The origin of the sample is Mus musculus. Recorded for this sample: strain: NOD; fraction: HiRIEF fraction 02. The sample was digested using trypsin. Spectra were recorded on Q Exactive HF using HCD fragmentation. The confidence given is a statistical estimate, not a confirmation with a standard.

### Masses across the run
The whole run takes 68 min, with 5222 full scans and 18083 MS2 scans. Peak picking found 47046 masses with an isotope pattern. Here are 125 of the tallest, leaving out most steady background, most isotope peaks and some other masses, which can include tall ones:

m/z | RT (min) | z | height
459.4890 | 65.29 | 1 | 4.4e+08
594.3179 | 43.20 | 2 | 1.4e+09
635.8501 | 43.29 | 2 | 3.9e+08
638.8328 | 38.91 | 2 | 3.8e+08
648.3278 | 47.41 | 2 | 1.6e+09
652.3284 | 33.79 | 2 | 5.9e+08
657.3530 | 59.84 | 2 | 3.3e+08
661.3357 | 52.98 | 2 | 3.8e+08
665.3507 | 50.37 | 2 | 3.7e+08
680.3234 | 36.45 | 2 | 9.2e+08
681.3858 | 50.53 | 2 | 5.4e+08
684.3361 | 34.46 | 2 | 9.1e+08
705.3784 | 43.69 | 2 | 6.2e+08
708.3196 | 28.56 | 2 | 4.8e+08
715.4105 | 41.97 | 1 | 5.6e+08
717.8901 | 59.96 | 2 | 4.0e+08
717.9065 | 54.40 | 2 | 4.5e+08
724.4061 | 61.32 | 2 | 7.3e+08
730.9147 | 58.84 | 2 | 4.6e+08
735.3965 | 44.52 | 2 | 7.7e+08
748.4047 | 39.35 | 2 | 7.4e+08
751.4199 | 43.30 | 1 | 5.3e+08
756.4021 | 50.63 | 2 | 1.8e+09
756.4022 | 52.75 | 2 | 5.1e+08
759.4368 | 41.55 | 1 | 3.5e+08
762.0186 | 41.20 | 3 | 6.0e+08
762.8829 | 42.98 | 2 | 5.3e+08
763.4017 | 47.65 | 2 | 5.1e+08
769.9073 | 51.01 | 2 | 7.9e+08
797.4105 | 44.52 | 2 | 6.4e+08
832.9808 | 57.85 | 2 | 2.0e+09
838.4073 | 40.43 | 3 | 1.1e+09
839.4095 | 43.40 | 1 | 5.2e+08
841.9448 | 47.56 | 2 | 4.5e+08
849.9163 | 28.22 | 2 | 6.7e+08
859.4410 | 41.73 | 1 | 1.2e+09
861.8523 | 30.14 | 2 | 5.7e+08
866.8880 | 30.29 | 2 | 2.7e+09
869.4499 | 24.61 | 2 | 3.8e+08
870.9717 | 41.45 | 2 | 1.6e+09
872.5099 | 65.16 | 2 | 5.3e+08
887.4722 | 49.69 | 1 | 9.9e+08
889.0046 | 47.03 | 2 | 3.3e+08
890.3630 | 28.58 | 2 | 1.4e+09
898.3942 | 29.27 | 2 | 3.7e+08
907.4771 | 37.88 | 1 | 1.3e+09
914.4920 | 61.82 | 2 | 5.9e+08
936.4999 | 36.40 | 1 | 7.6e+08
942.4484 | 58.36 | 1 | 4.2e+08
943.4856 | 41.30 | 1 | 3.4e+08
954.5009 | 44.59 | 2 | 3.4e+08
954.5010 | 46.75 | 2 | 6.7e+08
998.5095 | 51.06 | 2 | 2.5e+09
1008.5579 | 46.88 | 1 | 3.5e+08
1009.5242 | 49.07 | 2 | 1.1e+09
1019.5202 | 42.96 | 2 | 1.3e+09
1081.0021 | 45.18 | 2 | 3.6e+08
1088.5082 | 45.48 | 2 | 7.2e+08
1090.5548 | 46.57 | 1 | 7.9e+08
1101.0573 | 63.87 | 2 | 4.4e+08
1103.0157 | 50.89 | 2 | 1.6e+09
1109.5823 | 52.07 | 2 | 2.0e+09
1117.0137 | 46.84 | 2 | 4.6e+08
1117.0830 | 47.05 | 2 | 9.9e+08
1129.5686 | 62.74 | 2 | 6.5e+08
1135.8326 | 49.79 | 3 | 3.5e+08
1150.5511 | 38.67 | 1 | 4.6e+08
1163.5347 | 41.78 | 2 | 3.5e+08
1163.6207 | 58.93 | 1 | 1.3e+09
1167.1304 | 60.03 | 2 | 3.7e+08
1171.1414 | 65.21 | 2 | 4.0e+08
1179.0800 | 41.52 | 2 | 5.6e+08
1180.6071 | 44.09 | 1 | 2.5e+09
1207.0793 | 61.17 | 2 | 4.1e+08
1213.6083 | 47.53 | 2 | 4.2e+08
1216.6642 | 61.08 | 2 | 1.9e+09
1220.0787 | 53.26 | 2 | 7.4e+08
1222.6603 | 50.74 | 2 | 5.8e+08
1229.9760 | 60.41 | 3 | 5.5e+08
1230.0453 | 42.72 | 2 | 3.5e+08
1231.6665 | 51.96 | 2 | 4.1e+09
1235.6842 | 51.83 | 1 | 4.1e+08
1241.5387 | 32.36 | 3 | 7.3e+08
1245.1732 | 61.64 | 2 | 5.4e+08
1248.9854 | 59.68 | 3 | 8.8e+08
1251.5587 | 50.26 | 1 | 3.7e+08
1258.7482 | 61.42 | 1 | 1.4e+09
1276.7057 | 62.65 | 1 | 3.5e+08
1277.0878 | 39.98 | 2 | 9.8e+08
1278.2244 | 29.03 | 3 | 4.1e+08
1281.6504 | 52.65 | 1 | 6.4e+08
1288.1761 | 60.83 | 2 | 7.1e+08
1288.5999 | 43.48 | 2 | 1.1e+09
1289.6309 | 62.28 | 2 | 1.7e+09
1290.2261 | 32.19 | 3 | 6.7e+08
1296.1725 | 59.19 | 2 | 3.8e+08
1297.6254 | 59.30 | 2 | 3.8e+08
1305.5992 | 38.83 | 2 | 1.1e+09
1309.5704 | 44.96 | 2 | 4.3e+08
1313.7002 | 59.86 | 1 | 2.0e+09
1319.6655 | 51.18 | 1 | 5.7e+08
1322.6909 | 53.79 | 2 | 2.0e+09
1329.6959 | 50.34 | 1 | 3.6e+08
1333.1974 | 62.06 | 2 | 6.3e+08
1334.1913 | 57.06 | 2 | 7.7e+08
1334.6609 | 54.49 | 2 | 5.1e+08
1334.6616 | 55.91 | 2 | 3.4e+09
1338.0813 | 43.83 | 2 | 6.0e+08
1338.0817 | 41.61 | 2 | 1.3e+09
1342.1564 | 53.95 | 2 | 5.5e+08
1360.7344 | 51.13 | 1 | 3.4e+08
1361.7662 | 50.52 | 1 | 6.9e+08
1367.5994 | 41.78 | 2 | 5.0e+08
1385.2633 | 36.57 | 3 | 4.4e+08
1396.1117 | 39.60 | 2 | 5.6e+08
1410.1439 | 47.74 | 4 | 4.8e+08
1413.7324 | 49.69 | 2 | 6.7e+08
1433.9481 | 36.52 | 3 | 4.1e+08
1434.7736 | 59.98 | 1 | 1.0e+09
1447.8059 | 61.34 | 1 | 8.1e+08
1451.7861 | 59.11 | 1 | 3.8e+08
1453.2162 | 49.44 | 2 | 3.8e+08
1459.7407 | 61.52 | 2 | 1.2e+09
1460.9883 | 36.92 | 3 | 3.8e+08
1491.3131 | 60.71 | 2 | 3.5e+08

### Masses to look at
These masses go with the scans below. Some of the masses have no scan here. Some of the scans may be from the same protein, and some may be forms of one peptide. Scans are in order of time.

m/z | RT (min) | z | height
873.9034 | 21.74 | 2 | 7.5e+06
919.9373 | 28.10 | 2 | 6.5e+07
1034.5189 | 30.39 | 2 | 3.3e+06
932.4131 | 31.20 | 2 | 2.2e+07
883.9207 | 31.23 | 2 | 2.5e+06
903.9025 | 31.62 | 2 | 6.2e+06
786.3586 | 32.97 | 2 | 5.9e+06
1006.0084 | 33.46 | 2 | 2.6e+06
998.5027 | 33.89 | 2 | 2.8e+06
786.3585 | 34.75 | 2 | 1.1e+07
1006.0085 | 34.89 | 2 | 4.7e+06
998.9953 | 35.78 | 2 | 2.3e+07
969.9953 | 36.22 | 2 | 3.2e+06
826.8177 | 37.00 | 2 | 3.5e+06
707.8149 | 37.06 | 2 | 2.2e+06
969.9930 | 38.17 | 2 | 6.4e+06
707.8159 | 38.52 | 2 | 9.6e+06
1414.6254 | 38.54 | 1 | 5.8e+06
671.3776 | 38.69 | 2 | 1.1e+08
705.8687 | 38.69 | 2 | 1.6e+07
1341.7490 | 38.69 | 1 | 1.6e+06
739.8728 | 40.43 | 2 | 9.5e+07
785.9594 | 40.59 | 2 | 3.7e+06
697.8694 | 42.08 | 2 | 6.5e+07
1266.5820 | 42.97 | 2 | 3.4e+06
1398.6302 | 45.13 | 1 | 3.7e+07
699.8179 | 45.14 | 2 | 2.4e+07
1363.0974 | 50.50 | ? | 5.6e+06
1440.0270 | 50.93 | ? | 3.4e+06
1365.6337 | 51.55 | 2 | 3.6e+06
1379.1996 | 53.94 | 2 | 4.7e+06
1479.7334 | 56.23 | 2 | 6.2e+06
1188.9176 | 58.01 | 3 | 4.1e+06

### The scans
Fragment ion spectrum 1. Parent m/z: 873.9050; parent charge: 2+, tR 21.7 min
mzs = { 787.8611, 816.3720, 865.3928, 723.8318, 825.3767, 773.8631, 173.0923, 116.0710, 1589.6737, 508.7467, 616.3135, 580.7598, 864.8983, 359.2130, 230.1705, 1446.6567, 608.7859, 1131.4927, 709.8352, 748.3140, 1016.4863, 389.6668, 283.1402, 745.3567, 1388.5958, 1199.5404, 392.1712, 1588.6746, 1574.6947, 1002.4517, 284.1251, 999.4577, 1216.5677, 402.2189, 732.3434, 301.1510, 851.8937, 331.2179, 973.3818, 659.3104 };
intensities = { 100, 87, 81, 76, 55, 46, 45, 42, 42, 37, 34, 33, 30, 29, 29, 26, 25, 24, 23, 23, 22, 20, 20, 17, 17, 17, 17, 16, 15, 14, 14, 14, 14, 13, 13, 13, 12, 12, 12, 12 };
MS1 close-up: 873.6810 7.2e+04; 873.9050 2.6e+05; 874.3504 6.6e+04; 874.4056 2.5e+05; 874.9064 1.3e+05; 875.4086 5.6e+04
Best candidate: [TMT6plex]-EQEERDAETEQGP, firm, 99%
Protein: Kininogen-1 (Kng1, O08677)
Peak identities:
116.07: y1
173.09: y2
301.15: y3
1002.45: y9
1131.49: y10
1388.60: y12
359.21: b1
616.31: b3
745.36: b4
1016.49: b6
508.75: b6(2+)
1216.57: b8
608.79: b8(2+)
659.31: b9(2+)
1446.66: b10
723.83: b10(2+)
787.86: b11(2+)
816.37: b12(2+)
283.14: y3-H2O
284.13: y3-NH3
999.46: b6-NH3
1199.54: b8-NH3
331.22: a1
864.90: p-H2O(2+)
865.39: p-NH3(2+)
230.17: cleaved tag

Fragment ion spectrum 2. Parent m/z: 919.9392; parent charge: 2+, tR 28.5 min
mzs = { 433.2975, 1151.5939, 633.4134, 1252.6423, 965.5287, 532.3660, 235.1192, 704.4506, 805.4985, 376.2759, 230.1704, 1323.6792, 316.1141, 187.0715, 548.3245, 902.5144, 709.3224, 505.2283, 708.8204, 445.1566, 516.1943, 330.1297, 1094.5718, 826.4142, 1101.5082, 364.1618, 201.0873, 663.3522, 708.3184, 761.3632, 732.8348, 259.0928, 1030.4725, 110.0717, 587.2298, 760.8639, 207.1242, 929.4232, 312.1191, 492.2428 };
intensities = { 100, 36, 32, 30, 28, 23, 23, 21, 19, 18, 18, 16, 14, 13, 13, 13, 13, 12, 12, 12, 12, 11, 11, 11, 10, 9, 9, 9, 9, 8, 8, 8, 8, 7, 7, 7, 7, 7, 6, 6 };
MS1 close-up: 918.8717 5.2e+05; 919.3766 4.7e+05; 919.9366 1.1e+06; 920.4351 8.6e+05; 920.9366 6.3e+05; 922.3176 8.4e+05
Best candidate: DAEEAATGEC[Carbamidomethyl]TATVGK[TMT6plex], firm, 99%
Protein: Kininogen-1 (Kng1, O08677)
Peak identities:
376.28: y1
433.30: y2
532.37: y3
633.41: y4
704.45: y5
805.50: y6
965.53: y7
1094.57: y8
1151.59: y9
1252.64: y10
1323.68: y11
187.07: b2
316.11: b3
445.16: b4
516.19: b5
587.23: b6
201.09: internal AE
259.09: internal EE
312.12: internal AEE-H2O
330.13: internal AEE
230.17: cleaved tag

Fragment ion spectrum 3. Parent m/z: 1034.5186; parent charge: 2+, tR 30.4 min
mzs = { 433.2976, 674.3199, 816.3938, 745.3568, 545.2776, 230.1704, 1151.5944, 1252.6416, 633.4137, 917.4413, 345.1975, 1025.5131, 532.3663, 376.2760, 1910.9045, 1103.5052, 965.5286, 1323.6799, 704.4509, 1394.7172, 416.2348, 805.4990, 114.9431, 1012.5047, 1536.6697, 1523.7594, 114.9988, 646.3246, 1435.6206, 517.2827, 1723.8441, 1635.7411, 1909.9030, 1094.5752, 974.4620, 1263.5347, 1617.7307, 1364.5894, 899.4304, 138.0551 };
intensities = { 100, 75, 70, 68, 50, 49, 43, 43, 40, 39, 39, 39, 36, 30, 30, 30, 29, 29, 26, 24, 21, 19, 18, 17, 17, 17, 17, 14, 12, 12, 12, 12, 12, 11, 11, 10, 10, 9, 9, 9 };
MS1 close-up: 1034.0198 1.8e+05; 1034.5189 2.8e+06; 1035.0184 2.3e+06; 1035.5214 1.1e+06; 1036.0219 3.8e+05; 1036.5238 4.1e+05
Against scan 2, this peptide measures about 229.16 Da heavier. Shared peaks include that scan's y4, y5, y6, y7, y8, y9, y10 and y11. Moved by the same mass: scan 2's b2 to 416.23, b3 to 545.28, b4 to 674.32, b5 to 745.36, b6 to 816.39.
Best candidate: [TMT6plex]-DAEEAATGEC[Carbamidomethyl]TATVGK[TMT6plex], firm, 99%
Protein: Kininogen-1 (Kng1, O08677)
Peak identities:
376.28: y1
433.30: y2
532.37: y3
633.41: y4
704.45: y5
805.50: y6
965.53: y7
1094.58: y8
1151.59: y9
1252.64: y10
1323.68: y11
1394.72: y12
1523.76: y13
1723.84: y15
345.20: b1
416.23: b2
545.28: b3
674.32: b4
745.36: b5
816.39: b6
917.44: b7
974.46: b8
1103.51: b9
1263.53: b10
1364.59: b11
1435.62: b12
1536.67: b13
1635.74: b14
899.43: b7-H2O
1617.73: b14-H2O
517.28: a3
646.32: a4
1025.51: p-H2O(2+)
230.17: cleaved tag

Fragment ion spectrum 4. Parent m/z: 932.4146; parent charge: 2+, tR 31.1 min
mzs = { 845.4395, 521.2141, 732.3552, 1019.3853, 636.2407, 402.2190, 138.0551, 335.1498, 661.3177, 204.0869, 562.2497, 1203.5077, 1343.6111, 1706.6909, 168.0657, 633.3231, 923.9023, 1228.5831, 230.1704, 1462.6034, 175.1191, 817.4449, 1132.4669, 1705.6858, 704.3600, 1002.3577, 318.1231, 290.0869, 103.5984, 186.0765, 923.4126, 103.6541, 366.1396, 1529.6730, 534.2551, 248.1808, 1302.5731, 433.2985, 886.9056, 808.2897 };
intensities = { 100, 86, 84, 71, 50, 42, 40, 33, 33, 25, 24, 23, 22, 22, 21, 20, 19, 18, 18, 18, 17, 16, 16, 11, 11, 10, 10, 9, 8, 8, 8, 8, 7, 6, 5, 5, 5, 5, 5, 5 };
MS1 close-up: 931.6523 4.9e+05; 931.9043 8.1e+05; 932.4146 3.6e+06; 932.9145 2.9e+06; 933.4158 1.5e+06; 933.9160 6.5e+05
Best candidate: [TMT6plex]-GDC[Carbamidomethyl]VALPNGDDGEC[Carbamidomethyl]R, firm, 99%
Protein: Kininogen-1 (Kng1, O08677)
Peak identities:
175.12: y1
335.15: y2
521.21: y4
636.24: y5
808.29: y7
1019.39: y9
1132.47: y10
1203.51: y11
1302.57: y12
1462.60: y13
402.22: b2
562.25: b3
661.32: b4
732.36: b5
845.44: b6
1228.58: b10
1343.61: b11
1529.67: b13
318.12: y2-NH3
1002.36: y9-NH3
534.26: a3
633.32: a4
704.36: a5
817.44: a6
923.41: p-H2O(2+)
923.90: p-NH3(2+)
230.17: cleaved tag

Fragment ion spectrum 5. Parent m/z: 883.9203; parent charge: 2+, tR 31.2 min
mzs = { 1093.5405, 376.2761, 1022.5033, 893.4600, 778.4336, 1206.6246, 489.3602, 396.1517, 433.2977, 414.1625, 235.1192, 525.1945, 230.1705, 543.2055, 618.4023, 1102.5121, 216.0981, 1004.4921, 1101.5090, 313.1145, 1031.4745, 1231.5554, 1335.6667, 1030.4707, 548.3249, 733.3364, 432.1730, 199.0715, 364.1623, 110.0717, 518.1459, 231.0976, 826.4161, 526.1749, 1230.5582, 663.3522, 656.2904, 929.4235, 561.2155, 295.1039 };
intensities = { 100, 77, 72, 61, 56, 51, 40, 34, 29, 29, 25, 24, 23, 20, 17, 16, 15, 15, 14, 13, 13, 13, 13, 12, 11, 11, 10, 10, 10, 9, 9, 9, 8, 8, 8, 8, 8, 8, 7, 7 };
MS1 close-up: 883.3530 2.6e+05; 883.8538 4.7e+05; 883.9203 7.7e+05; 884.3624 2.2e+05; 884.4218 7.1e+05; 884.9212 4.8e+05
Best candidate: ESNTELAEDC[Carbamidomethyl]EIK[TMT6plex], firm, 99%
Protein: Kininogen-1 (Kng1, O08677)
Peak identities:
376.28: y1
489.36: y2
618.40: y3
778.43: y4
893.46: y5
1022.50: y6
1093.54: y7
1206.62: y8
1335.67: y9
432.17: b4
561.22: b5
1004.49: y6-H2O
199.07: b2-H2O
313.11: b3-H2O
414.16: b4-H2O
543.21: b5-H2O
656.29: b6-H2O
216.10: internal NT
231.10: internal TE
230.17: cleaved tag

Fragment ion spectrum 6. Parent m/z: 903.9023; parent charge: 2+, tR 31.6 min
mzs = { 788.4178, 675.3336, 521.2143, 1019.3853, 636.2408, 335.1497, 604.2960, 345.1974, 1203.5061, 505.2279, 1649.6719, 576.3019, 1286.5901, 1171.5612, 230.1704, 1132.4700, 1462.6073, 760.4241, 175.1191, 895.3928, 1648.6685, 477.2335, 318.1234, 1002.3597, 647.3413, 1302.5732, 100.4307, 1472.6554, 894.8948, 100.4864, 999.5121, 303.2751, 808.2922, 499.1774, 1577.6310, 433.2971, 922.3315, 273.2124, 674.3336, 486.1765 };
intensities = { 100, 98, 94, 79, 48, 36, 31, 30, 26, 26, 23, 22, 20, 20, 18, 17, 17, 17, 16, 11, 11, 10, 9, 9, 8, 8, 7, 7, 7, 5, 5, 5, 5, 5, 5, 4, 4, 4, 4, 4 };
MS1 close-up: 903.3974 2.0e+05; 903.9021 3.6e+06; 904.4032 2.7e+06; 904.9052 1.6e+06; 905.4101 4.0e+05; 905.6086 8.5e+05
Compared with scan 4, this peptide measures about 57.02 Da lighter. Shared peaks include scan 4's y4, y5, y7, y9, y10, y11, y12 and y13. Shifted by that mass: scan 4's b2 to 345.20 (b1 here), b3 to 505.23 (b2 here), b4 to 604.30 (b3 here), b5 to 675.33 (b4 here), b6 to 788.42 (b5 here).
Best candidate: [TMT6plex]-DC[Carbamidomethyl]VALPNGDDGEC[Carbamidomethyl]R, firm, 99%
Protein: Kininogen-1 (Kng1, O08677)
Peak identities:
175.12: y1
335.15: y2
521.21: y4
636.24: y5
808.29: y7
922.33: y8
1019.39: y9
1132.47: y10
1203.51: y11
1302.57: y12
1462.61: y13
345.20: b1
505.23: b2
604.30: b3
675.33: b4
788.42: b5
999.51: b7
1171.56: b9
1286.59: b10
1472.66: b12
318.12: y2-NH3
1002.36: y9-NH3
477.23: a2
576.30: a3
647.34: a4
760.42: a5
894.89: p-H2O(2+)
895.39: p-NH3(2+)
499.18: internal PNGDD
230.17: cleaved tag

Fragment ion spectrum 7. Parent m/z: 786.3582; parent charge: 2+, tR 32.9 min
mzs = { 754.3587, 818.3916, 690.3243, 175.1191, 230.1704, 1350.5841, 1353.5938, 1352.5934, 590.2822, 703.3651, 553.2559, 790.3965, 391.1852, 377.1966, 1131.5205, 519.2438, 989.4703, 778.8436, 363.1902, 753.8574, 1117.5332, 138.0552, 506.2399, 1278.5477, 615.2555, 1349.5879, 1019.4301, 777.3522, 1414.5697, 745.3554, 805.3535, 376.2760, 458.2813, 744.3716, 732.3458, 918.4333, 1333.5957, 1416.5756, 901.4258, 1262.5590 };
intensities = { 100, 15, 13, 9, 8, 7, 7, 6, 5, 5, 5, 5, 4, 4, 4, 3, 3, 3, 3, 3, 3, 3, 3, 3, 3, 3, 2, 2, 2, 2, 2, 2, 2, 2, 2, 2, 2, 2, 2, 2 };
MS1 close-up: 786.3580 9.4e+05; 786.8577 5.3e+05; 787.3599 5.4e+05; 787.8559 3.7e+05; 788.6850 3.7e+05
Best candidate: [TMT6plex]-C[Carbamidomethyl]Q[Deamidated]ALDM[Oxidation]TEMAR, firm, 99%
Protein: Kininogen-1 (Kng1, O08677)
Peak identities:
175.12: y1
377.20: y3
506.24: y4
519.24: b2
590.28: b3
703.37: b4
818.39: b5
690.32: y6-CH4SO
805.35: y7-CH4SO
918.43: y8-CH4SO
989.47: y9-CH4SO
901.43: b6-CH4SO
1131.52: b8-CH4SO
1262.56: b9-CH4SO
1333.60: b10-CH4SO
790.40: a5
754.36: p-CH4SO(2+)
777.35: p-H2O(2+)
230.17: cleaved tag

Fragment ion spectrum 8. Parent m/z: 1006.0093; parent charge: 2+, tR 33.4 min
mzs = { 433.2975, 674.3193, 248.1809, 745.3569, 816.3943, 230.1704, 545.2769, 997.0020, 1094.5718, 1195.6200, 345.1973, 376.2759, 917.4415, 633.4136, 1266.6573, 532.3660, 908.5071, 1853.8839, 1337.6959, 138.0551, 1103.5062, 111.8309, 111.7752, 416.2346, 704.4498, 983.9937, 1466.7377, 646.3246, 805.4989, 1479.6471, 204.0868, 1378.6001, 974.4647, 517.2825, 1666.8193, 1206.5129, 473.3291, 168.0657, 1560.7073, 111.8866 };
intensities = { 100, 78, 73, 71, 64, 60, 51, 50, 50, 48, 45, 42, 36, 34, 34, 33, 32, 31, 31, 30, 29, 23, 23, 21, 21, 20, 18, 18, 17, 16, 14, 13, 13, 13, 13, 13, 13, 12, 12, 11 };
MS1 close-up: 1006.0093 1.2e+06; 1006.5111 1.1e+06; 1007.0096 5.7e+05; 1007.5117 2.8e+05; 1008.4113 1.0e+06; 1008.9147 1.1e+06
Relative to scan 3, the neutral mass is about 57.02 Da lighter. The peaks in common include scan 3's b8, b9, y1, y2, y3, y4, y5 and y6. Shifted by that mass: that scan's b10 to 1206.51, b12 to 1378.60, b13 to 1479.65, y7 to 908.51, y9 to 1094.57.
Best candidate: [TMT6plex]-DAEEAATGECTATVGK[TMT6plex], firm, 99%
Protein: Kininogen-1 (Kng1, O08677)
Peak identities:
376.28: y1
433.30: y2
532.37: y3
633.41: y4
704.45: y5
805.50: y6
908.51: y7
1094.57: y9
1195.62: y10
1266.66: y11
1337.70: y12
1466.74: y13
1666.82: y15
345.20: b1
416.23: b2
545.28: b3
674.32: b4
745.36: b5
816.39: b6
917.44: b7
974.46: b8
1103.51: b9
1206.51: b10
1378.60: b12
1479.65: b13
1560.71: b14-H2O
517.28: a3
646.32: a4
997.00: p-H2O(2+)
230.17: cleaved tag

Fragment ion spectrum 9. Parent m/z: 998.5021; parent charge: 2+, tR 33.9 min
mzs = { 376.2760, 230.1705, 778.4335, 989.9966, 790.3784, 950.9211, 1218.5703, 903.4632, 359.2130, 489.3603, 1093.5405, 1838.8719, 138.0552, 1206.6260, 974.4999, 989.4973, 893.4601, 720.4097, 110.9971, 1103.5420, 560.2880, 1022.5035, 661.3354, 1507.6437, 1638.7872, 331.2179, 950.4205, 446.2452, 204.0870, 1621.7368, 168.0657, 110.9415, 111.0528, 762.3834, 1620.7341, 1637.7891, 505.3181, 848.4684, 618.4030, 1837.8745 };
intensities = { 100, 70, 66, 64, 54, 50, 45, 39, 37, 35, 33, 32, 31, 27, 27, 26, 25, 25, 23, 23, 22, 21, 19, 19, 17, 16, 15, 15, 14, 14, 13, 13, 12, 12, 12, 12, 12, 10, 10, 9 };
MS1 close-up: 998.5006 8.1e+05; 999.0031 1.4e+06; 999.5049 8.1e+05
Against scan 5, the neutral mass is about 229.16 Da heavier. The peaks in common include scan 5's y1, y2, y3, y4, y5, y6, y7 and y8. Moved by the same mass: that scan's b4 to 661.34, b5 to 790.38.
Best candidate: [TMT6plex]-ESNTELAEDC[Carbamidomethyl]EIK[TMT6plex], firm, 99%
Protein: Kininogen-1 (Kng1, O08677)
Peak identities:
376.28: y1
489.36: y2
618.40: y3
778.43: y4
893.46: y5
1022.50: y6
1093.54: y7
1206.63: y8
1637.79: y12
359.21: b1
446.25: b2
560.29: b3
661.34: b4
790.38: b5
903.46: b6
974.50: b7
1103.54: b8
1218.57: b9
1507.64: b11
1620.73: b12
331.22: a1
762.38: a5
989.50: p-H2O(2+)
990.00: p-NH3(2+)
230.17: cleaved tag
1621.74: b12 13C
1638.79: y12 13C

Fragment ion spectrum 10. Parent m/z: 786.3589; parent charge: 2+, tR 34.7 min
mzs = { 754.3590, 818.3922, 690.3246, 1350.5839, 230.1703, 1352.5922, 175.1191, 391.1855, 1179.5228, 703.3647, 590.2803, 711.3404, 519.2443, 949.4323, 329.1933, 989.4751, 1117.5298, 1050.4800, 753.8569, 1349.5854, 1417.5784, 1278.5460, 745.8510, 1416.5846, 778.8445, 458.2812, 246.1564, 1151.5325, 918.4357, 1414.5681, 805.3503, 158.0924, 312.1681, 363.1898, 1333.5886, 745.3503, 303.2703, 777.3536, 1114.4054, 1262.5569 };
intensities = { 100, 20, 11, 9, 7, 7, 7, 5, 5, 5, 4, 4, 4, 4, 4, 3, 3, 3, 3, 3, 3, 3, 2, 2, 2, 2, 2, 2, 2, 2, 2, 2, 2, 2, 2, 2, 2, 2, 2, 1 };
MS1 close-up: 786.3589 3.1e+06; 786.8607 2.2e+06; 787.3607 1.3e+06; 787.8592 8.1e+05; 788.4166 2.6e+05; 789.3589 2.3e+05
Same precursor as scan 7, but 2 min later. A modification may sit on another residue here, which would move the fragments between the two sites. Shared peaks include that scan's b2, b3, b4, b5 and y1.
Best candidate: [TMT6plex]-C[Carbamidomethyl]Q[Deamidated]ALDMTEM[Oxidation]AR, firm, 99%
Protein: Kininogen-1 (Kng1, O08677)
Peak identities:
175.12: y1
246.16: y2
519.24: b2
590.28: b3
703.36: b4
818.39: b5
949.43: b6
1050.48: b7
1179.52: b8
158.09: y1-NH3
329.19: y3-CH4SO
690.32: y6-CH4SO
805.35: y7-CH4SO
918.44: y8-CH4SO
989.48: y9-CH4SO
1262.56: b9-CH4SO
1333.59: b10-CH4SO
1151.53: a8
754.36: p-CH4SO(2+)
777.35: p-H2O(2+)
230.17: cleaved tag

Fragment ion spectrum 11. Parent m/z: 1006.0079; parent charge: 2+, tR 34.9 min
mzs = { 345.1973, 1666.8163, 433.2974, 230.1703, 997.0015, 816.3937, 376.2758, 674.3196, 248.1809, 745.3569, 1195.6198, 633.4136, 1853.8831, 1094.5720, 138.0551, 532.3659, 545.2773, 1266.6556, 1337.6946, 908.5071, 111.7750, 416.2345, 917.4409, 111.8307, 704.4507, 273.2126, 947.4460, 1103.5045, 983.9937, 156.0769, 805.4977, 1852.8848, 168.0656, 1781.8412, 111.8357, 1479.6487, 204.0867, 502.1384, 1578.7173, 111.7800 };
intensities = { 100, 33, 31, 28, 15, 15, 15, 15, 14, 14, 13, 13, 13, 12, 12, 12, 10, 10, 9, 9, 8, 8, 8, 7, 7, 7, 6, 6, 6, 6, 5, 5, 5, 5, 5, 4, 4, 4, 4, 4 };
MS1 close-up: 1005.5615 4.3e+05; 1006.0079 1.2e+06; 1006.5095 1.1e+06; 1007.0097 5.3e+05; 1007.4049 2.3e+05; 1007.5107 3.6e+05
Same precursor as scan 8. Recurring here: that scan's y5, y6, y7, y9, y10, y11, y12 and y15.
Best candidate: [TMT6plex]-DAEEAATGECTATVGK[TMT6plex], firm, 99%
Protein: Kininogen-1 (Kng1, O08677)
Peak identities:
376.28: y1
433.30: y2
532.37: y3
633.41: y4
704.45: y5
805.50: y6
908.51: y7
1094.57: y9
1195.62: y10
1266.66: y11
1337.69: y12
1666.82: y15
345.20: b1
416.23: b2
545.28: b3
674.32: b4
745.36: b5
816.39: b6
917.44: b7
1103.50: b9
1479.65: b13
1578.72: b14
997.00: p-H2O(2+)
230.17: cleaved tag

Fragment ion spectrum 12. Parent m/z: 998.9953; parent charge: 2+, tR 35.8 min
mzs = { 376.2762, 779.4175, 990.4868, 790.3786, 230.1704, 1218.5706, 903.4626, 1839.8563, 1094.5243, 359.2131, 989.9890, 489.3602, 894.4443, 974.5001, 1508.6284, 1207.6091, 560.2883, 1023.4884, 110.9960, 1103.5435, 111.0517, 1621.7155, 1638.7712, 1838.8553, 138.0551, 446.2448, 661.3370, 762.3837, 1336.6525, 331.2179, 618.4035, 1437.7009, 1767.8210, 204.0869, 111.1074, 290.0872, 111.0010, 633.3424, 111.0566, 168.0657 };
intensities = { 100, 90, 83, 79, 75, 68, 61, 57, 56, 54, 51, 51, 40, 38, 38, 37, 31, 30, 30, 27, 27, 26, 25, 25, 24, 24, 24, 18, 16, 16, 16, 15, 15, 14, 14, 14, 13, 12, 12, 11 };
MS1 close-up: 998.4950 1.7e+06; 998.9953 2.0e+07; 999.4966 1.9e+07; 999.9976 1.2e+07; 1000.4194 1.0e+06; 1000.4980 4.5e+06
Best candidate: unidentified

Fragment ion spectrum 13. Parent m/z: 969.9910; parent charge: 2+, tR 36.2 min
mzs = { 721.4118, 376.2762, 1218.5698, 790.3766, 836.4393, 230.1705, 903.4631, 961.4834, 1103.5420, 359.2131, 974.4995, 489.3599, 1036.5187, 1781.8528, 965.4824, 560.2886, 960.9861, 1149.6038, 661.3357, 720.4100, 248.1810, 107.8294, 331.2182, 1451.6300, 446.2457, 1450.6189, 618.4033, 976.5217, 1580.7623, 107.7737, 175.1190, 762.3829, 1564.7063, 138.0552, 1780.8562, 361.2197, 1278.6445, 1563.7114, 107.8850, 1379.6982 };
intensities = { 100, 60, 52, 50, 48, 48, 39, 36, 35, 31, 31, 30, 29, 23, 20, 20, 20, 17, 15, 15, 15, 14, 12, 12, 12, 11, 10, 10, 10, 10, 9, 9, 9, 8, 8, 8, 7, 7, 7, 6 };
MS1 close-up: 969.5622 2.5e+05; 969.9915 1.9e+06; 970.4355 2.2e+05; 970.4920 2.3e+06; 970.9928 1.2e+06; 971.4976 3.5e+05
Compared with scan 9, the neutral mass is about 57.02 Da lighter. The peaks in common include scan 9's b5, b6, b7, b8, b9, y1, y2 and y3. Moved by the same mass: that scan's b11 to 1450.62, b12 to 1563.71, y4 to 721.41, y5 to 836.44, y6 to 965.48.
Best candidate: [TMT6plex]-ESNTELAEDCEIK[TMT6plex], firm, 99%
Protein: Kininogen-1 (Kng1, O08677)
Peak identities:
376.28: y1
489.36: y2
618.40: y3
721.41: y4
836.44: y5
965.48: y6
1036.52: y7
1149.60: y8
1278.64: y9
1379.70: y10
1580.76: y12
359.21: b1
446.25: b2
560.29: b3
661.34: b4
790.38: b5
903.46: b6
974.50: b7
1103.54: b8
1218.57: b9
1450.62: b11
1563.71: b12
331.22: a1
762.38: a5
960.99: p-H2O(2+)
961.48: p-NH3(2+)
230.17: cleaved tag
1451.63: b11 13C
1564.71: b12 13C

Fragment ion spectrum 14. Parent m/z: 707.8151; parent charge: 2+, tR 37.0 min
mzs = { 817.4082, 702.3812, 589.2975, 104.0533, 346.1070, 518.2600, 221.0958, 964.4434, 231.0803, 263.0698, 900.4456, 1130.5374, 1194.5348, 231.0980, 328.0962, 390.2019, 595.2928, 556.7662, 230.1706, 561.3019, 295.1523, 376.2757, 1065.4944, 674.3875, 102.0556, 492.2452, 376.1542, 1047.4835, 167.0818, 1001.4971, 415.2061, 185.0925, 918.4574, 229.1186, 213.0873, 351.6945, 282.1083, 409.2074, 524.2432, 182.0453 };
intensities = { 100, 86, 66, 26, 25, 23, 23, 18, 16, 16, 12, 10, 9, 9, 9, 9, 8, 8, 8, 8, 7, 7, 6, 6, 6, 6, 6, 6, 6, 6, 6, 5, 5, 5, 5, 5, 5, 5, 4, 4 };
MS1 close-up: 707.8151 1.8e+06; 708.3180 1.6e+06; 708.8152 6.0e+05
Best candidate: [TMT6plex]-C[Carbamidomethyl]QALDM[Oxidation]TEMA, firm, 99%
Protein: Kininogen-1 (Kng1, O08677)
Peak identities:
221.10: y2
390.20: b1
518.26: b2
589.30: b3
702.38: b4
817.41: b5
964.44: b6
1065.49: b7
1194.53: b8
900.45: b6-CH4SO
1001.50: b7-CH4SO
1047.48: b7-H2O
1130.54: b8-CH4SO
561.30: a3
674.39: a4
213.09: internal TE-H2O
229.12: internal LD
231.10: internal TE
263.07: internal DM[Oxidation]
376.15: internal LDM[Oxidation]
102.06: immonium E
104.05: immonium M
230.17: cleaved tag

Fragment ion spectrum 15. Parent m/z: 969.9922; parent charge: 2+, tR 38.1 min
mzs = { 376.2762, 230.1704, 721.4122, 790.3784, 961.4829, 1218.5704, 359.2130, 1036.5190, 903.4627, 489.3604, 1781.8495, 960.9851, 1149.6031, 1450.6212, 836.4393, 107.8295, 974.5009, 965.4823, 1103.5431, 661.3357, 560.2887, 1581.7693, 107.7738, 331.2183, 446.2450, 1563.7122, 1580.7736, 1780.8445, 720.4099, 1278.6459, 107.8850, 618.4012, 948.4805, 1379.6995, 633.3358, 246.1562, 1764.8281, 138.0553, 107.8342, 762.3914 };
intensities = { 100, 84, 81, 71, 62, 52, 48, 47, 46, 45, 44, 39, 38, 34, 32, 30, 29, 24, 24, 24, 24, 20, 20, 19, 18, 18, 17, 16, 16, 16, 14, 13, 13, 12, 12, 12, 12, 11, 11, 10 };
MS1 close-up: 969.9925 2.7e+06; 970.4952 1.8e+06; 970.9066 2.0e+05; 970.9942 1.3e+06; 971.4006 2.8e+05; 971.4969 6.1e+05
The same precursor as scan 13, but 2 min later. The peaks in common include scan 13's y4, y5, y6, y7, y8, y9, y10 and y12.
Best candidate: [TMT6plex]-ESNTELAEDCEIK[TMT6plex], firm, 99%
Protein: Kininogen-1 (Kng1, O08677)
Peak identities:
376.28: y1
489.36: y2
618.40: y3
721.41: y4
836.44: y5
965.48: y6
1036.52: y7
1149.60: y8
1278.65: y9
1379.70: y10
1580.77: y12
359.21: b1
446.25: b2
560.29: b3
661.34: b4
790.38: b5
903.46: b6
974.50: b7
1103.54: b8
1218.57: b9
1450.62: b11
1563.71: b12
331.22: a1
960.99: p-H2O(2+)
961.48: p-NH3(2+)
230.17: cleaved tag
1581.77: y12 13C

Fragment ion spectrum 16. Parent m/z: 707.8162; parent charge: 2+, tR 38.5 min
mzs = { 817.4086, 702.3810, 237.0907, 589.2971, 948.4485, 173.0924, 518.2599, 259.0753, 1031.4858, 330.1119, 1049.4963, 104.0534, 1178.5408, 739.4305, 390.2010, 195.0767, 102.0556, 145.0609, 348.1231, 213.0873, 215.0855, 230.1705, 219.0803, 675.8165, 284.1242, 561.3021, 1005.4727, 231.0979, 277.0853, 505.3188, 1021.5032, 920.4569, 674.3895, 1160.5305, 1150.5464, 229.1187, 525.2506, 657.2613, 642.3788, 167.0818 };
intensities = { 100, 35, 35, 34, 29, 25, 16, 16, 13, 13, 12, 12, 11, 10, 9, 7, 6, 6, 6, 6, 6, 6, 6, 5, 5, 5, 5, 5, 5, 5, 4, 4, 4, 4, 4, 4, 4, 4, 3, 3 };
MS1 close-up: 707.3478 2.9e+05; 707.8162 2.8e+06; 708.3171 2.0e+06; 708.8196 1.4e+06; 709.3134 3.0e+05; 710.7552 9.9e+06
Same precursor as scan 14. A modification may sit on another residue here, which would move the fragments between the two sites. The peaks in common include that scan's b1, b2, b3, b4 and b5.
Best candidate: [TMT6plex]-C[Carbamidomethyl]QALDMTEM[Oxidation]A, firm, 99%
Protein: Kininogen-1 (Kng1, O08677)
Peak identities:
237.09: y2
390.20: b1
518.26: b2
589.30: b3
702.38: b4
817.41: b5
948.45: b6
1049.50: b7
1178.54: b8
173.09: y2-CH4SO
219.08: y2-H2O
348.12: y3-H2O
1031.49: b7-H2O
1160.53: b8-H2O
561.30: a3
674.39: a4
920.46: a6
1021.50: a7
1150.55: a8
675.82: p-CH4SO(2+)
213.09: internal TE-H2O
229.12: internal LD
231.10: internal TE
259.08: internal EM[Oxidation]-H2O
277.09: internal EM[Oxidation]
102.06: immonium E
104.05: immonium M
230.17: cleaved tag

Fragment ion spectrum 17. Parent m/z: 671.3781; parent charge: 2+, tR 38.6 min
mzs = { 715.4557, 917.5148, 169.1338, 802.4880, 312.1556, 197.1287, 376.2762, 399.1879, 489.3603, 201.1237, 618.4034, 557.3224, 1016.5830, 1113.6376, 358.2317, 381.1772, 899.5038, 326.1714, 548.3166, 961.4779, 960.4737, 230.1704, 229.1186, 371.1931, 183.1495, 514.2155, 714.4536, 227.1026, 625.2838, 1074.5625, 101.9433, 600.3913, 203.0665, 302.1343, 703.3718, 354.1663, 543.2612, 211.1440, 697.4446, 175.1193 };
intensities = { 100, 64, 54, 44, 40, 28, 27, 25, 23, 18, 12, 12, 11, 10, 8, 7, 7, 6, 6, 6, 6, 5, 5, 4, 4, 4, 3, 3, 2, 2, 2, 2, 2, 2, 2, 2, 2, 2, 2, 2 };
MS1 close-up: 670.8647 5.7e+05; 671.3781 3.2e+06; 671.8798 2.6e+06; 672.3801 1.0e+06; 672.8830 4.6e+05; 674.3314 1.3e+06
Best candidate: DIPVDSPELK[TMT6plex], firm, 99%
Protein: Kininogen-1 (Kng1, O08677)
Peak identities:
376.28: y1
489.36: y2
618.40: y3
715.46: y4
802.49: y5
917.51: y6
1016.58: y7
1113.64: y8
557.32: y8(2+)
229.12: b2
326.17: b3
600.39: y3-H2O
697.44: y4-H2O
899.50: y6-H2O
548.32: y8-H2O(2+)
201.12: a2
169.13: internal PV-CO
183.15: internal IP-CO
197.13: internal PV
203.07: internal DS
211.14: internal IP
227.10: internal PE
302.13: internal VDS
312.16: internal PVD
399.19: internal PVDS
625.28: internal PVDSPE
230.17: cleaved tag

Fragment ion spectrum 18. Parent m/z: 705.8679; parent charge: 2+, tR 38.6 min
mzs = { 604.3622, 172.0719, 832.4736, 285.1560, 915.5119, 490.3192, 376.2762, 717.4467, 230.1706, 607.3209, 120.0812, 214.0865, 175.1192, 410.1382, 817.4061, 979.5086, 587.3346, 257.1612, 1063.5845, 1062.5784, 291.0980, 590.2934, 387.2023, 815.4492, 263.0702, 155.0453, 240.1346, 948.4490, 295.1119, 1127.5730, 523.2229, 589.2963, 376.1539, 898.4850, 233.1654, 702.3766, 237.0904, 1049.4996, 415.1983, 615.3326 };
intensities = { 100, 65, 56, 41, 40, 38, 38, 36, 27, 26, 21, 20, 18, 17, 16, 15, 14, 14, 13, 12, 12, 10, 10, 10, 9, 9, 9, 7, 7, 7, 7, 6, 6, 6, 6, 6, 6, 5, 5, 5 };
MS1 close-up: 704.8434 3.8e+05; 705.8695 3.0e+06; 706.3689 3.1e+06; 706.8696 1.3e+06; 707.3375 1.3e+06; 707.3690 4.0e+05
Best candidate: GNLFM[Oxidation]DINNK[TMT6plex], firm, 99%
Protein: Kininogen-1 (Kng1, O08677)
Peak identities:
376.28: y1
490.32: y2
604.36: y3
717.45: y4
832.47: y5
979.51: y6
172.07: b2
285.16: b3
587.33: y3-NH3
815.45: y5-NH3
915.51: y6-CH4SO
1062.58: y7-CH4SO
155.05: b2-NH3
415.20: b4-NH3
257.16: a3
263.07: internal M[Oxidation]D
295.11: internal FM[Oxidation]
376.15: internal M[Oxidation]DI
410.14: internal FM[Oxidation]D
523.22: internal LFM[Oxidation]D
120.08: immonium F
230.17: cleaved tag
1063.58: y7-CH4SO 13C

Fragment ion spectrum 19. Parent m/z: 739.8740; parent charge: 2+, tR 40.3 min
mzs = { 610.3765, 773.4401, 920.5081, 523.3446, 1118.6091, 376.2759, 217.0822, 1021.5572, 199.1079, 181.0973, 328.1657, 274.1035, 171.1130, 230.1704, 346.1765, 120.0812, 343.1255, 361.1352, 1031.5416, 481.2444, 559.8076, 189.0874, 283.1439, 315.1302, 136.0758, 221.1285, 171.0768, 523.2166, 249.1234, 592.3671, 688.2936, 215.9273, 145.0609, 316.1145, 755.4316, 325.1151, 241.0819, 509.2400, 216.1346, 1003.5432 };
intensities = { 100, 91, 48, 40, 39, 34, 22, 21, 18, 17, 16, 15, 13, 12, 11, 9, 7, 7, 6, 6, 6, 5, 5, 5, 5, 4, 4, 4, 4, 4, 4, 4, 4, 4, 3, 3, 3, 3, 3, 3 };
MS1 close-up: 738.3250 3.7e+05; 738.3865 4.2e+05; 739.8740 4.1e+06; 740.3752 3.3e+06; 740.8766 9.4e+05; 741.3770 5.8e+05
Best candidate: TDGSPTFYSFK[TMT6plex], firm, 99%
Protein: Kininogen-1 (Kng1, O08677)
Peak identities:
376.28: y1
523.34: y2
610.38: y3
773.44: y4
920.51: y5
1021.56: y6
1118.61: y7
559.81: y7(2+)
217.08: b2
274.10: b3
361.14: b4
592.37: y3-H2O
755.43: y4-H2O
1003.54: y6-H2O
343.13: b4-H2O
688.29: b7-H2O
189.09: a2
145.06: internal GS
171.11: internal PT-CO
181.10: internal PT-H2O
199.11: internal PT
221.13: internal TF-CO
249.12: internal TF
328.17: internal PTF-H2O
346.18: internal PTF
509.24: internal PTFY
120.08: immonium F
136.08: immonium Y
230.17: cleaved tag

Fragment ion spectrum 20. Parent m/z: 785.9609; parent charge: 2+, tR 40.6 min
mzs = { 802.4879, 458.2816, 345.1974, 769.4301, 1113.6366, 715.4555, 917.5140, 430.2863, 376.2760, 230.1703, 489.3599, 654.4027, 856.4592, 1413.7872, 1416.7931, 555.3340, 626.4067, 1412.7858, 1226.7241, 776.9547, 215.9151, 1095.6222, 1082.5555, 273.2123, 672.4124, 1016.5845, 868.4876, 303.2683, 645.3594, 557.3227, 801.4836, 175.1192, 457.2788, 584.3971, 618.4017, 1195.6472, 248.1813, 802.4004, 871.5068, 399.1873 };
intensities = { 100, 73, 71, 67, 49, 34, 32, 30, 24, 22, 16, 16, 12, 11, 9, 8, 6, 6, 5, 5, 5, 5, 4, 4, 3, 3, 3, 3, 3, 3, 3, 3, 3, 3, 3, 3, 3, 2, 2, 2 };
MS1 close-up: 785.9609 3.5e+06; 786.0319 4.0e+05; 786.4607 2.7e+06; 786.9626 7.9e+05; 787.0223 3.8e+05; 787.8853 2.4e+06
Relative to scan 17, this peptide measures about 229.17 Da heavier. The peaks in common include scan 17's y2, y3, y4, y5, y6, y7, y8 and y8(2+). Moved by the same mass: that scan's b2 to 458.28, b3 to 555.33.
Best candidate: [TMT6plex]-DIPVDSPELK[TMT6plex], firm, 99%
Protein: Kininogen-1 (Kng1, O08677)
Peak identities:
376.28: y1
489.36: y2
618.40: y3
715.46: y4
802.49: y5
917.51: y6
1016.58: y7
1113.64: y8
557.32: y8(2+)
1226.72: y9
345.20: b1
458.28: b2
555.33: b3
654.40: b4
769.43: b5
856.46: b6
1082.56: b8
1195.65: b9
1095.62: y8-H2O
430.29: a2
626.41: a4
776.95: p-H2O(2+)
399.19: internal PVDS
230.17: cleaved tag

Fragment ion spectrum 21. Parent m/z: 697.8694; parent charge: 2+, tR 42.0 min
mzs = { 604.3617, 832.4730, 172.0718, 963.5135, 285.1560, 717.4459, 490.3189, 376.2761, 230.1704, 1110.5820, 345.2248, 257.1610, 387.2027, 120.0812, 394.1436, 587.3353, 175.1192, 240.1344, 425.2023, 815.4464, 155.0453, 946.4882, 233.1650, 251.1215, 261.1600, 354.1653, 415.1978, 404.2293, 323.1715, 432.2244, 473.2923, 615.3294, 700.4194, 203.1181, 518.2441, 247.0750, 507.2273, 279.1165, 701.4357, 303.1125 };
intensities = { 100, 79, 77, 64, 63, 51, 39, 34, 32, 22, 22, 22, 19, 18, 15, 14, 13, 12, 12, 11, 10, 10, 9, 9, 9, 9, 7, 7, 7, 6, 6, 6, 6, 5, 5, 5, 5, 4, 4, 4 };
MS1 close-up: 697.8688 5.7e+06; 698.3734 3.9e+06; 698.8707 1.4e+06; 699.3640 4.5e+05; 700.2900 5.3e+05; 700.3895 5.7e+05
Against scan 18, the neutral mass is about 16.00 Da lighter. Recurring here: that scan's b2, b3, y1, y2, y3, y4 and y5. Shifted by that mass: scan 18's y6 to 963.51.
Best candidate: GNLFMDINNK[TMT6plex], firm, 99%
Protein: Kininogen-1 (Kng1, O08677)
Peak identities:
376.28: y1
490.32: y2
604.36: y3
717.45: y4
832.47: y5
963.51: y6
1110.58: y7
172.07: b2
285.16: b3
432.22: b4
473.29: y2-NH3
587.34: y3-NH3
700.42: y4-NH3
815.45: y5-NH3
946.49: y6-NH3
155.05: b2-NH3
415.20: b4-NH3
257.16: a3
404.23: a4
233.17: internal LF-CO
247.08: internal MD
251.12: internal FM-CO
261.16: internal LF
279.12: internal FM
394.14: internal FMD
507.23: internal LFMD
120.08: immonium F
230.17: cleaved tag

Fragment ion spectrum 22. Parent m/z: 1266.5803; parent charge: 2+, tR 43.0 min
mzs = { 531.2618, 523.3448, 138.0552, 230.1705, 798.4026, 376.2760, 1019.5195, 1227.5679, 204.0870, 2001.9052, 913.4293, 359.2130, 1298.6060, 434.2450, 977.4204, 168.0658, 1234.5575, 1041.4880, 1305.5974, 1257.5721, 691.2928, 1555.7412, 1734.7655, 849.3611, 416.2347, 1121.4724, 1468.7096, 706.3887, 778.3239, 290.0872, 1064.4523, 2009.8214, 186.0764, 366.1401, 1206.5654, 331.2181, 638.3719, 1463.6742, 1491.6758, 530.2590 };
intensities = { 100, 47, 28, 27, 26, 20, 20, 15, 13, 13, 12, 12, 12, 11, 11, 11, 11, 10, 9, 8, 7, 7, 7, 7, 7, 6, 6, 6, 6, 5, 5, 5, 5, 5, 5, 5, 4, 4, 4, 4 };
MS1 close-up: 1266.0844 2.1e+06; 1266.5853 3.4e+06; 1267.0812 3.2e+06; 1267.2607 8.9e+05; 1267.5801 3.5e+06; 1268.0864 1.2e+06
Best candidate: [TMT6plex]-EGN[Deamidated]C[Carbamidomethyl]SAQSGLAWQDC[Carbamidomethyl]DFK[TMT6plex], firm, 99%
Protein: Kininogen-1 (Kng1, O08677)
Peak identities:
376.28: y1
523.34: y2
638.37: y3
798.40: y4
913.43: y5
1041.49: y6
1227.57: y7
1298.61: y8
1468.71: y10
1555.74: y11
2001.91: y15
359.21: b1
416.23: b2
531.26: b3
691.29: b4
778.32: b5
849.36: b6
977.42: b7
1064.45: b8
1121.47: b9
1234.56: b10
1305.60: b11
1491.68: b12
1734.77: b14
2009.82: b16
331.22: a1
1206.57: a10
1463.67: a12
1257.57: p-H2O(2+)
230.17: cleaved tag

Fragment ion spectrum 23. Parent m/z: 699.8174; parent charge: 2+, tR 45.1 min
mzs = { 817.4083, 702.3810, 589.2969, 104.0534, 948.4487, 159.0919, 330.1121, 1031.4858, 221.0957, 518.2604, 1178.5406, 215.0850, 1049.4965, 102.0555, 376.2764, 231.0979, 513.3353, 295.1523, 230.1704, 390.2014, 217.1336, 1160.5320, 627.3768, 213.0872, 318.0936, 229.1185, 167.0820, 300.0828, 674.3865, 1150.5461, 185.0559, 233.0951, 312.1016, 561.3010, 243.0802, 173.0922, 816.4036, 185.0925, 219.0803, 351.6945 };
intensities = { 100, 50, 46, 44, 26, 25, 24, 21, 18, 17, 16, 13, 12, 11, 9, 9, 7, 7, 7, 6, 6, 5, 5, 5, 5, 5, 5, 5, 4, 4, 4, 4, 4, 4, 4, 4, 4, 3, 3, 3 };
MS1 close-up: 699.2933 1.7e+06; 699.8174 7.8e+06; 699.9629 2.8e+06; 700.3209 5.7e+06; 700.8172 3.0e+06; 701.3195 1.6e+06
Compared with scan 14, this peptide measures about 16.00 Da lighter. The peaks in common include scan 14's b1, b2, b3, b4, b5 and y2. Shifted by that mass: scan 14's b6 to 948.45, b7 to 1049.50, b8 to 1178.54.
Best candidate: [TMT6plex]-C[Carbamidomethyl]QALDMTEMA, firm, 99%
Protein: Kininogen-1 (Kng1, O08677)
Peak identities:
221.10: y2
390.20: b1
518.26: b2
589.30: b3
702.38: b4
817.41: b5
948.45: b6
1049.50: b7
1178.54: b8
1031.49: b7-H2O
1160.53: b8-H2O
561.30: a3
674.39: a4
1150.55: a8
213.09: internal TE-H2O
215.09: internal MT-H2O
229.12: internal LD
231.10: internal TE
233.10: internal MT
102.06: immonium E
104.05: immonium M
230.17: cleaved tag

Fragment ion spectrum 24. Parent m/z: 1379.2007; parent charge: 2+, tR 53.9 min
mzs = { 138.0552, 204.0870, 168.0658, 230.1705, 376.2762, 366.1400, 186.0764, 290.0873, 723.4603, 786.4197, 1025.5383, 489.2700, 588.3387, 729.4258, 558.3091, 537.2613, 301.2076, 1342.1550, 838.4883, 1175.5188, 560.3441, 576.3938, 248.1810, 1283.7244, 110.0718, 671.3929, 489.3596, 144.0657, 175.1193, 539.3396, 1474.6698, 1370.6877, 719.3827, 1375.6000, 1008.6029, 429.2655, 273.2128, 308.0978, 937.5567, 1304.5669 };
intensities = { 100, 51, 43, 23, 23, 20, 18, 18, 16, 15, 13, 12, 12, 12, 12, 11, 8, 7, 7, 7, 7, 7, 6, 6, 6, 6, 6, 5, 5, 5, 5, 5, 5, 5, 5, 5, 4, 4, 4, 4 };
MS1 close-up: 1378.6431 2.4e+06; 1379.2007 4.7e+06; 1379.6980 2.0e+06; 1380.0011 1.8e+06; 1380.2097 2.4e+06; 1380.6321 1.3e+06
Best candidate: [TMT6plex]-AQEIDC[Carbamidomethyl]NDEAVFQAVDFSLK[TMT6plex], firm, 99%
Protein: Kininogen-1 (Kng1, O08677)
Peak identities:
376.28: y1
489.36: y2
576.39: y3
723.46: y4
838.49: y5
937.56: y6
1008.60: y7
1283.72: y9
301.21: b1
429.27: b2
558.31: b3
671.39: b4
786.42: b5
1175.52: b8
1304.57: b9
1375.60: b10
1474.67: b11
273.21: a1
1370.69: p-NH3(2+)
230.17: cleaved tag

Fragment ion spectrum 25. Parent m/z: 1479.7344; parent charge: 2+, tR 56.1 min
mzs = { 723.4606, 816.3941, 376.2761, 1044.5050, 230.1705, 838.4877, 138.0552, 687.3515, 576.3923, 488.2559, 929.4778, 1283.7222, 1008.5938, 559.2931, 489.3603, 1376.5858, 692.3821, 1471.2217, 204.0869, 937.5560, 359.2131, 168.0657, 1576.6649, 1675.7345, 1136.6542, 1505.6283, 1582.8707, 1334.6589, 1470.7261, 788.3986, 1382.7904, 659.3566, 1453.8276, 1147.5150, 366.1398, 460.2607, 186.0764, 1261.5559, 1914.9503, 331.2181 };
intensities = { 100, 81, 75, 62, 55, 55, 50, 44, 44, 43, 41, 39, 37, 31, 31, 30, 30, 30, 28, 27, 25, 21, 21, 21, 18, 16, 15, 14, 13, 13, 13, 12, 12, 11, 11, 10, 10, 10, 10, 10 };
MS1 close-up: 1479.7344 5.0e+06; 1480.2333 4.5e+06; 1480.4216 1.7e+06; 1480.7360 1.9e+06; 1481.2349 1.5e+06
Compared with scan 24, the neutral mass is about 201.07 Da heavier. Recurring here: scan 24's y1, y2, y3, y4, y5, y6, y7 and y9. Moved by the same mass: scan 24's b8 to 1376.59 (b10 here), b9 to 1505.63 (b11 here), b10 to 1576.66 (b12 here), b11 to 1675.73 (b13 here).
Best candidate: [TMT6plex]-EEAQEIDCNDEAVFQAVDFSLK[TMT6plex], firm, 99%
Protein: Kininogen-1 (Kng1, O08677)
Peak identities:
376.28: y1
489.36: y2
576.39: y3
723.46: y4
838.49: y5
937.56: y6
1008.59: y7
1136.65: y8
1283.72: y9
1382.79: y10
1453.83: y11
1582.87: y12
1914.95: y15
359.21: b1
488.26: b2
559.29: b3
687.35: b4
816.39: b5
929.48: b6
1044.51: b7
1147.52: b8
1261.56: b9
1376.59: b10
1505.63: b11
1576.66: b12
1675.73: b13
331.22: a1
460.26: a2
659.36: a4
788.40: a5
1470.73: p-H2O(2+)
1471.22: p-NH3(2+)
230.17: cleaved tag

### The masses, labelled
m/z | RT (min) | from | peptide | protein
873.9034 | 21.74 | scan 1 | [TMT6plex]-EQEERDAETEQGP | Kng1
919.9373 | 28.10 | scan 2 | DAEEAATGEC[Carbamidomethyl]TATVGK[TMT6plex] | Kng1
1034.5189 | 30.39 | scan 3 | [TMT6plex]-DAEEAATGEC[Carbamidomethyl]TATVGK[TMT6plex] | Kng1
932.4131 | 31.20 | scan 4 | [TMT6plex]-GDC[Carbamidomethyl]VALPNGDDGEC[Carbamidomethyl]R | Kng1
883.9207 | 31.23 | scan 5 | ESNTELAEDC[Carbamidomethyl]EIK[TMT6plex] | Kng1
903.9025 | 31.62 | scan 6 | [TMT6plex]-DC[Carbamidomethyl]VALPNGDDGEC[Carbamidomethyl]R | Kng1
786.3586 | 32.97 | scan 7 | [TMT6plex]-C[Carbamidomethyl]Q[Deamidated]ALDM[Oxidation]TEMAR | Kng1
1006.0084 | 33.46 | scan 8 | [TMT6plex]-DAEEAATGECTATVGK[TMT6plex] | Kng1
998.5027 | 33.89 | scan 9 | [TMT6plex]-ESNTELAEDC[Carbamidomethyl]EIK[TMT6plex] | Kng1
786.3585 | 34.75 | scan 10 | [TMT6plex]-C[Carbamidomethyl]Q[Deamidated]ALDMTEM[Oxidation]AR | Kng1
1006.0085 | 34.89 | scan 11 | [TMT6plex]-DAEEAATGECTATVGK[TMT6plex] | Kng1
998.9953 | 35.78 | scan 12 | unassigned | -
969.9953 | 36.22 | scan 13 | [TMT6plex]-ESNTELAEDCEIK[TMT6plex] | Kng1
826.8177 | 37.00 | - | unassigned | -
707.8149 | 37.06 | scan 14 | [TMT6plex]-C[Carbamidomethyl]QALDM[Oxidation]TEMA | Kng1
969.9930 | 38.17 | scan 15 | [TMT6plex]-ESNTELAEDCEIK[TMT6plex] | Kng1
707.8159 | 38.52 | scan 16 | [TMT6plex]-C[Carbamidomethyl]QALDMTEM[Oxidation]A | Kng1
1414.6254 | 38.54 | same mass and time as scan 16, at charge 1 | [TMT6plex]-C[Carbamidomethyl]QALDMTEM[Oxidation]A | Kng1
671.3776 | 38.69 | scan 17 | DIPVDSPELK[TMT6plex] | Kng1
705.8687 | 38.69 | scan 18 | GNLFM[Oxidation]DINNK[TMT6plex] | Kng1
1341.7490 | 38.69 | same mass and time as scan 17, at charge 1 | DIPVDSPELK[TMT6plex] | Kng1
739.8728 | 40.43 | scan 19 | TDGSPTFYSFK[TMT6plex] | Kng1
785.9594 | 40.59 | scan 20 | [TMT6plex]-DIPVDSPELK[TMT6plex] | Kng1
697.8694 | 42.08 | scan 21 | GNLFMDINNK[TMT6plex] | Kng1
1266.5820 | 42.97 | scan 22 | [TMT6plex]-EGN[Deamidated]C[Carbamidomethyl]SAQSGLAWQDC[Carbamidomethyl]DFK[TMT6plex] | Kng1
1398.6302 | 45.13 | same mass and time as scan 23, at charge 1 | [TMT6plex]-C[Carbamidomethyl]QALDMTEMA | Kng1
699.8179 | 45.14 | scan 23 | [TMT6plex]-C[Carbamidomethyl]QALDMTEMA | Kng1
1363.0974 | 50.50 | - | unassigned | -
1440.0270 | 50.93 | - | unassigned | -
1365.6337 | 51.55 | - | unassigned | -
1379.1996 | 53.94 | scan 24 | [TMT6plex]-AQEIDC[Carbamidomethyl]NDEAVFQAVDFSLK[TMT6plex] | Kng1
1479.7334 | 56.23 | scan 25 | [TMT6plex]-EEAQEIDCNDEAVFQAVDFSLK[TMT6plex] | Kng1
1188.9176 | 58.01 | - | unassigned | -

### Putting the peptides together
- Scans 1, 2, 3, 4, 5, 6, 7, 8, 9, 10, 11, 13, 14, 15, 16, 17, 18, 19, 20, 21, 22, 23, 24 and 25: 13 peptides of Kininogen-1 (Kng1, O08677). These scans cover residues 21-42, 65-75, 80-113, 215-239, 269-278, 330-342, 369-379 and 409-421 of its 661 residues.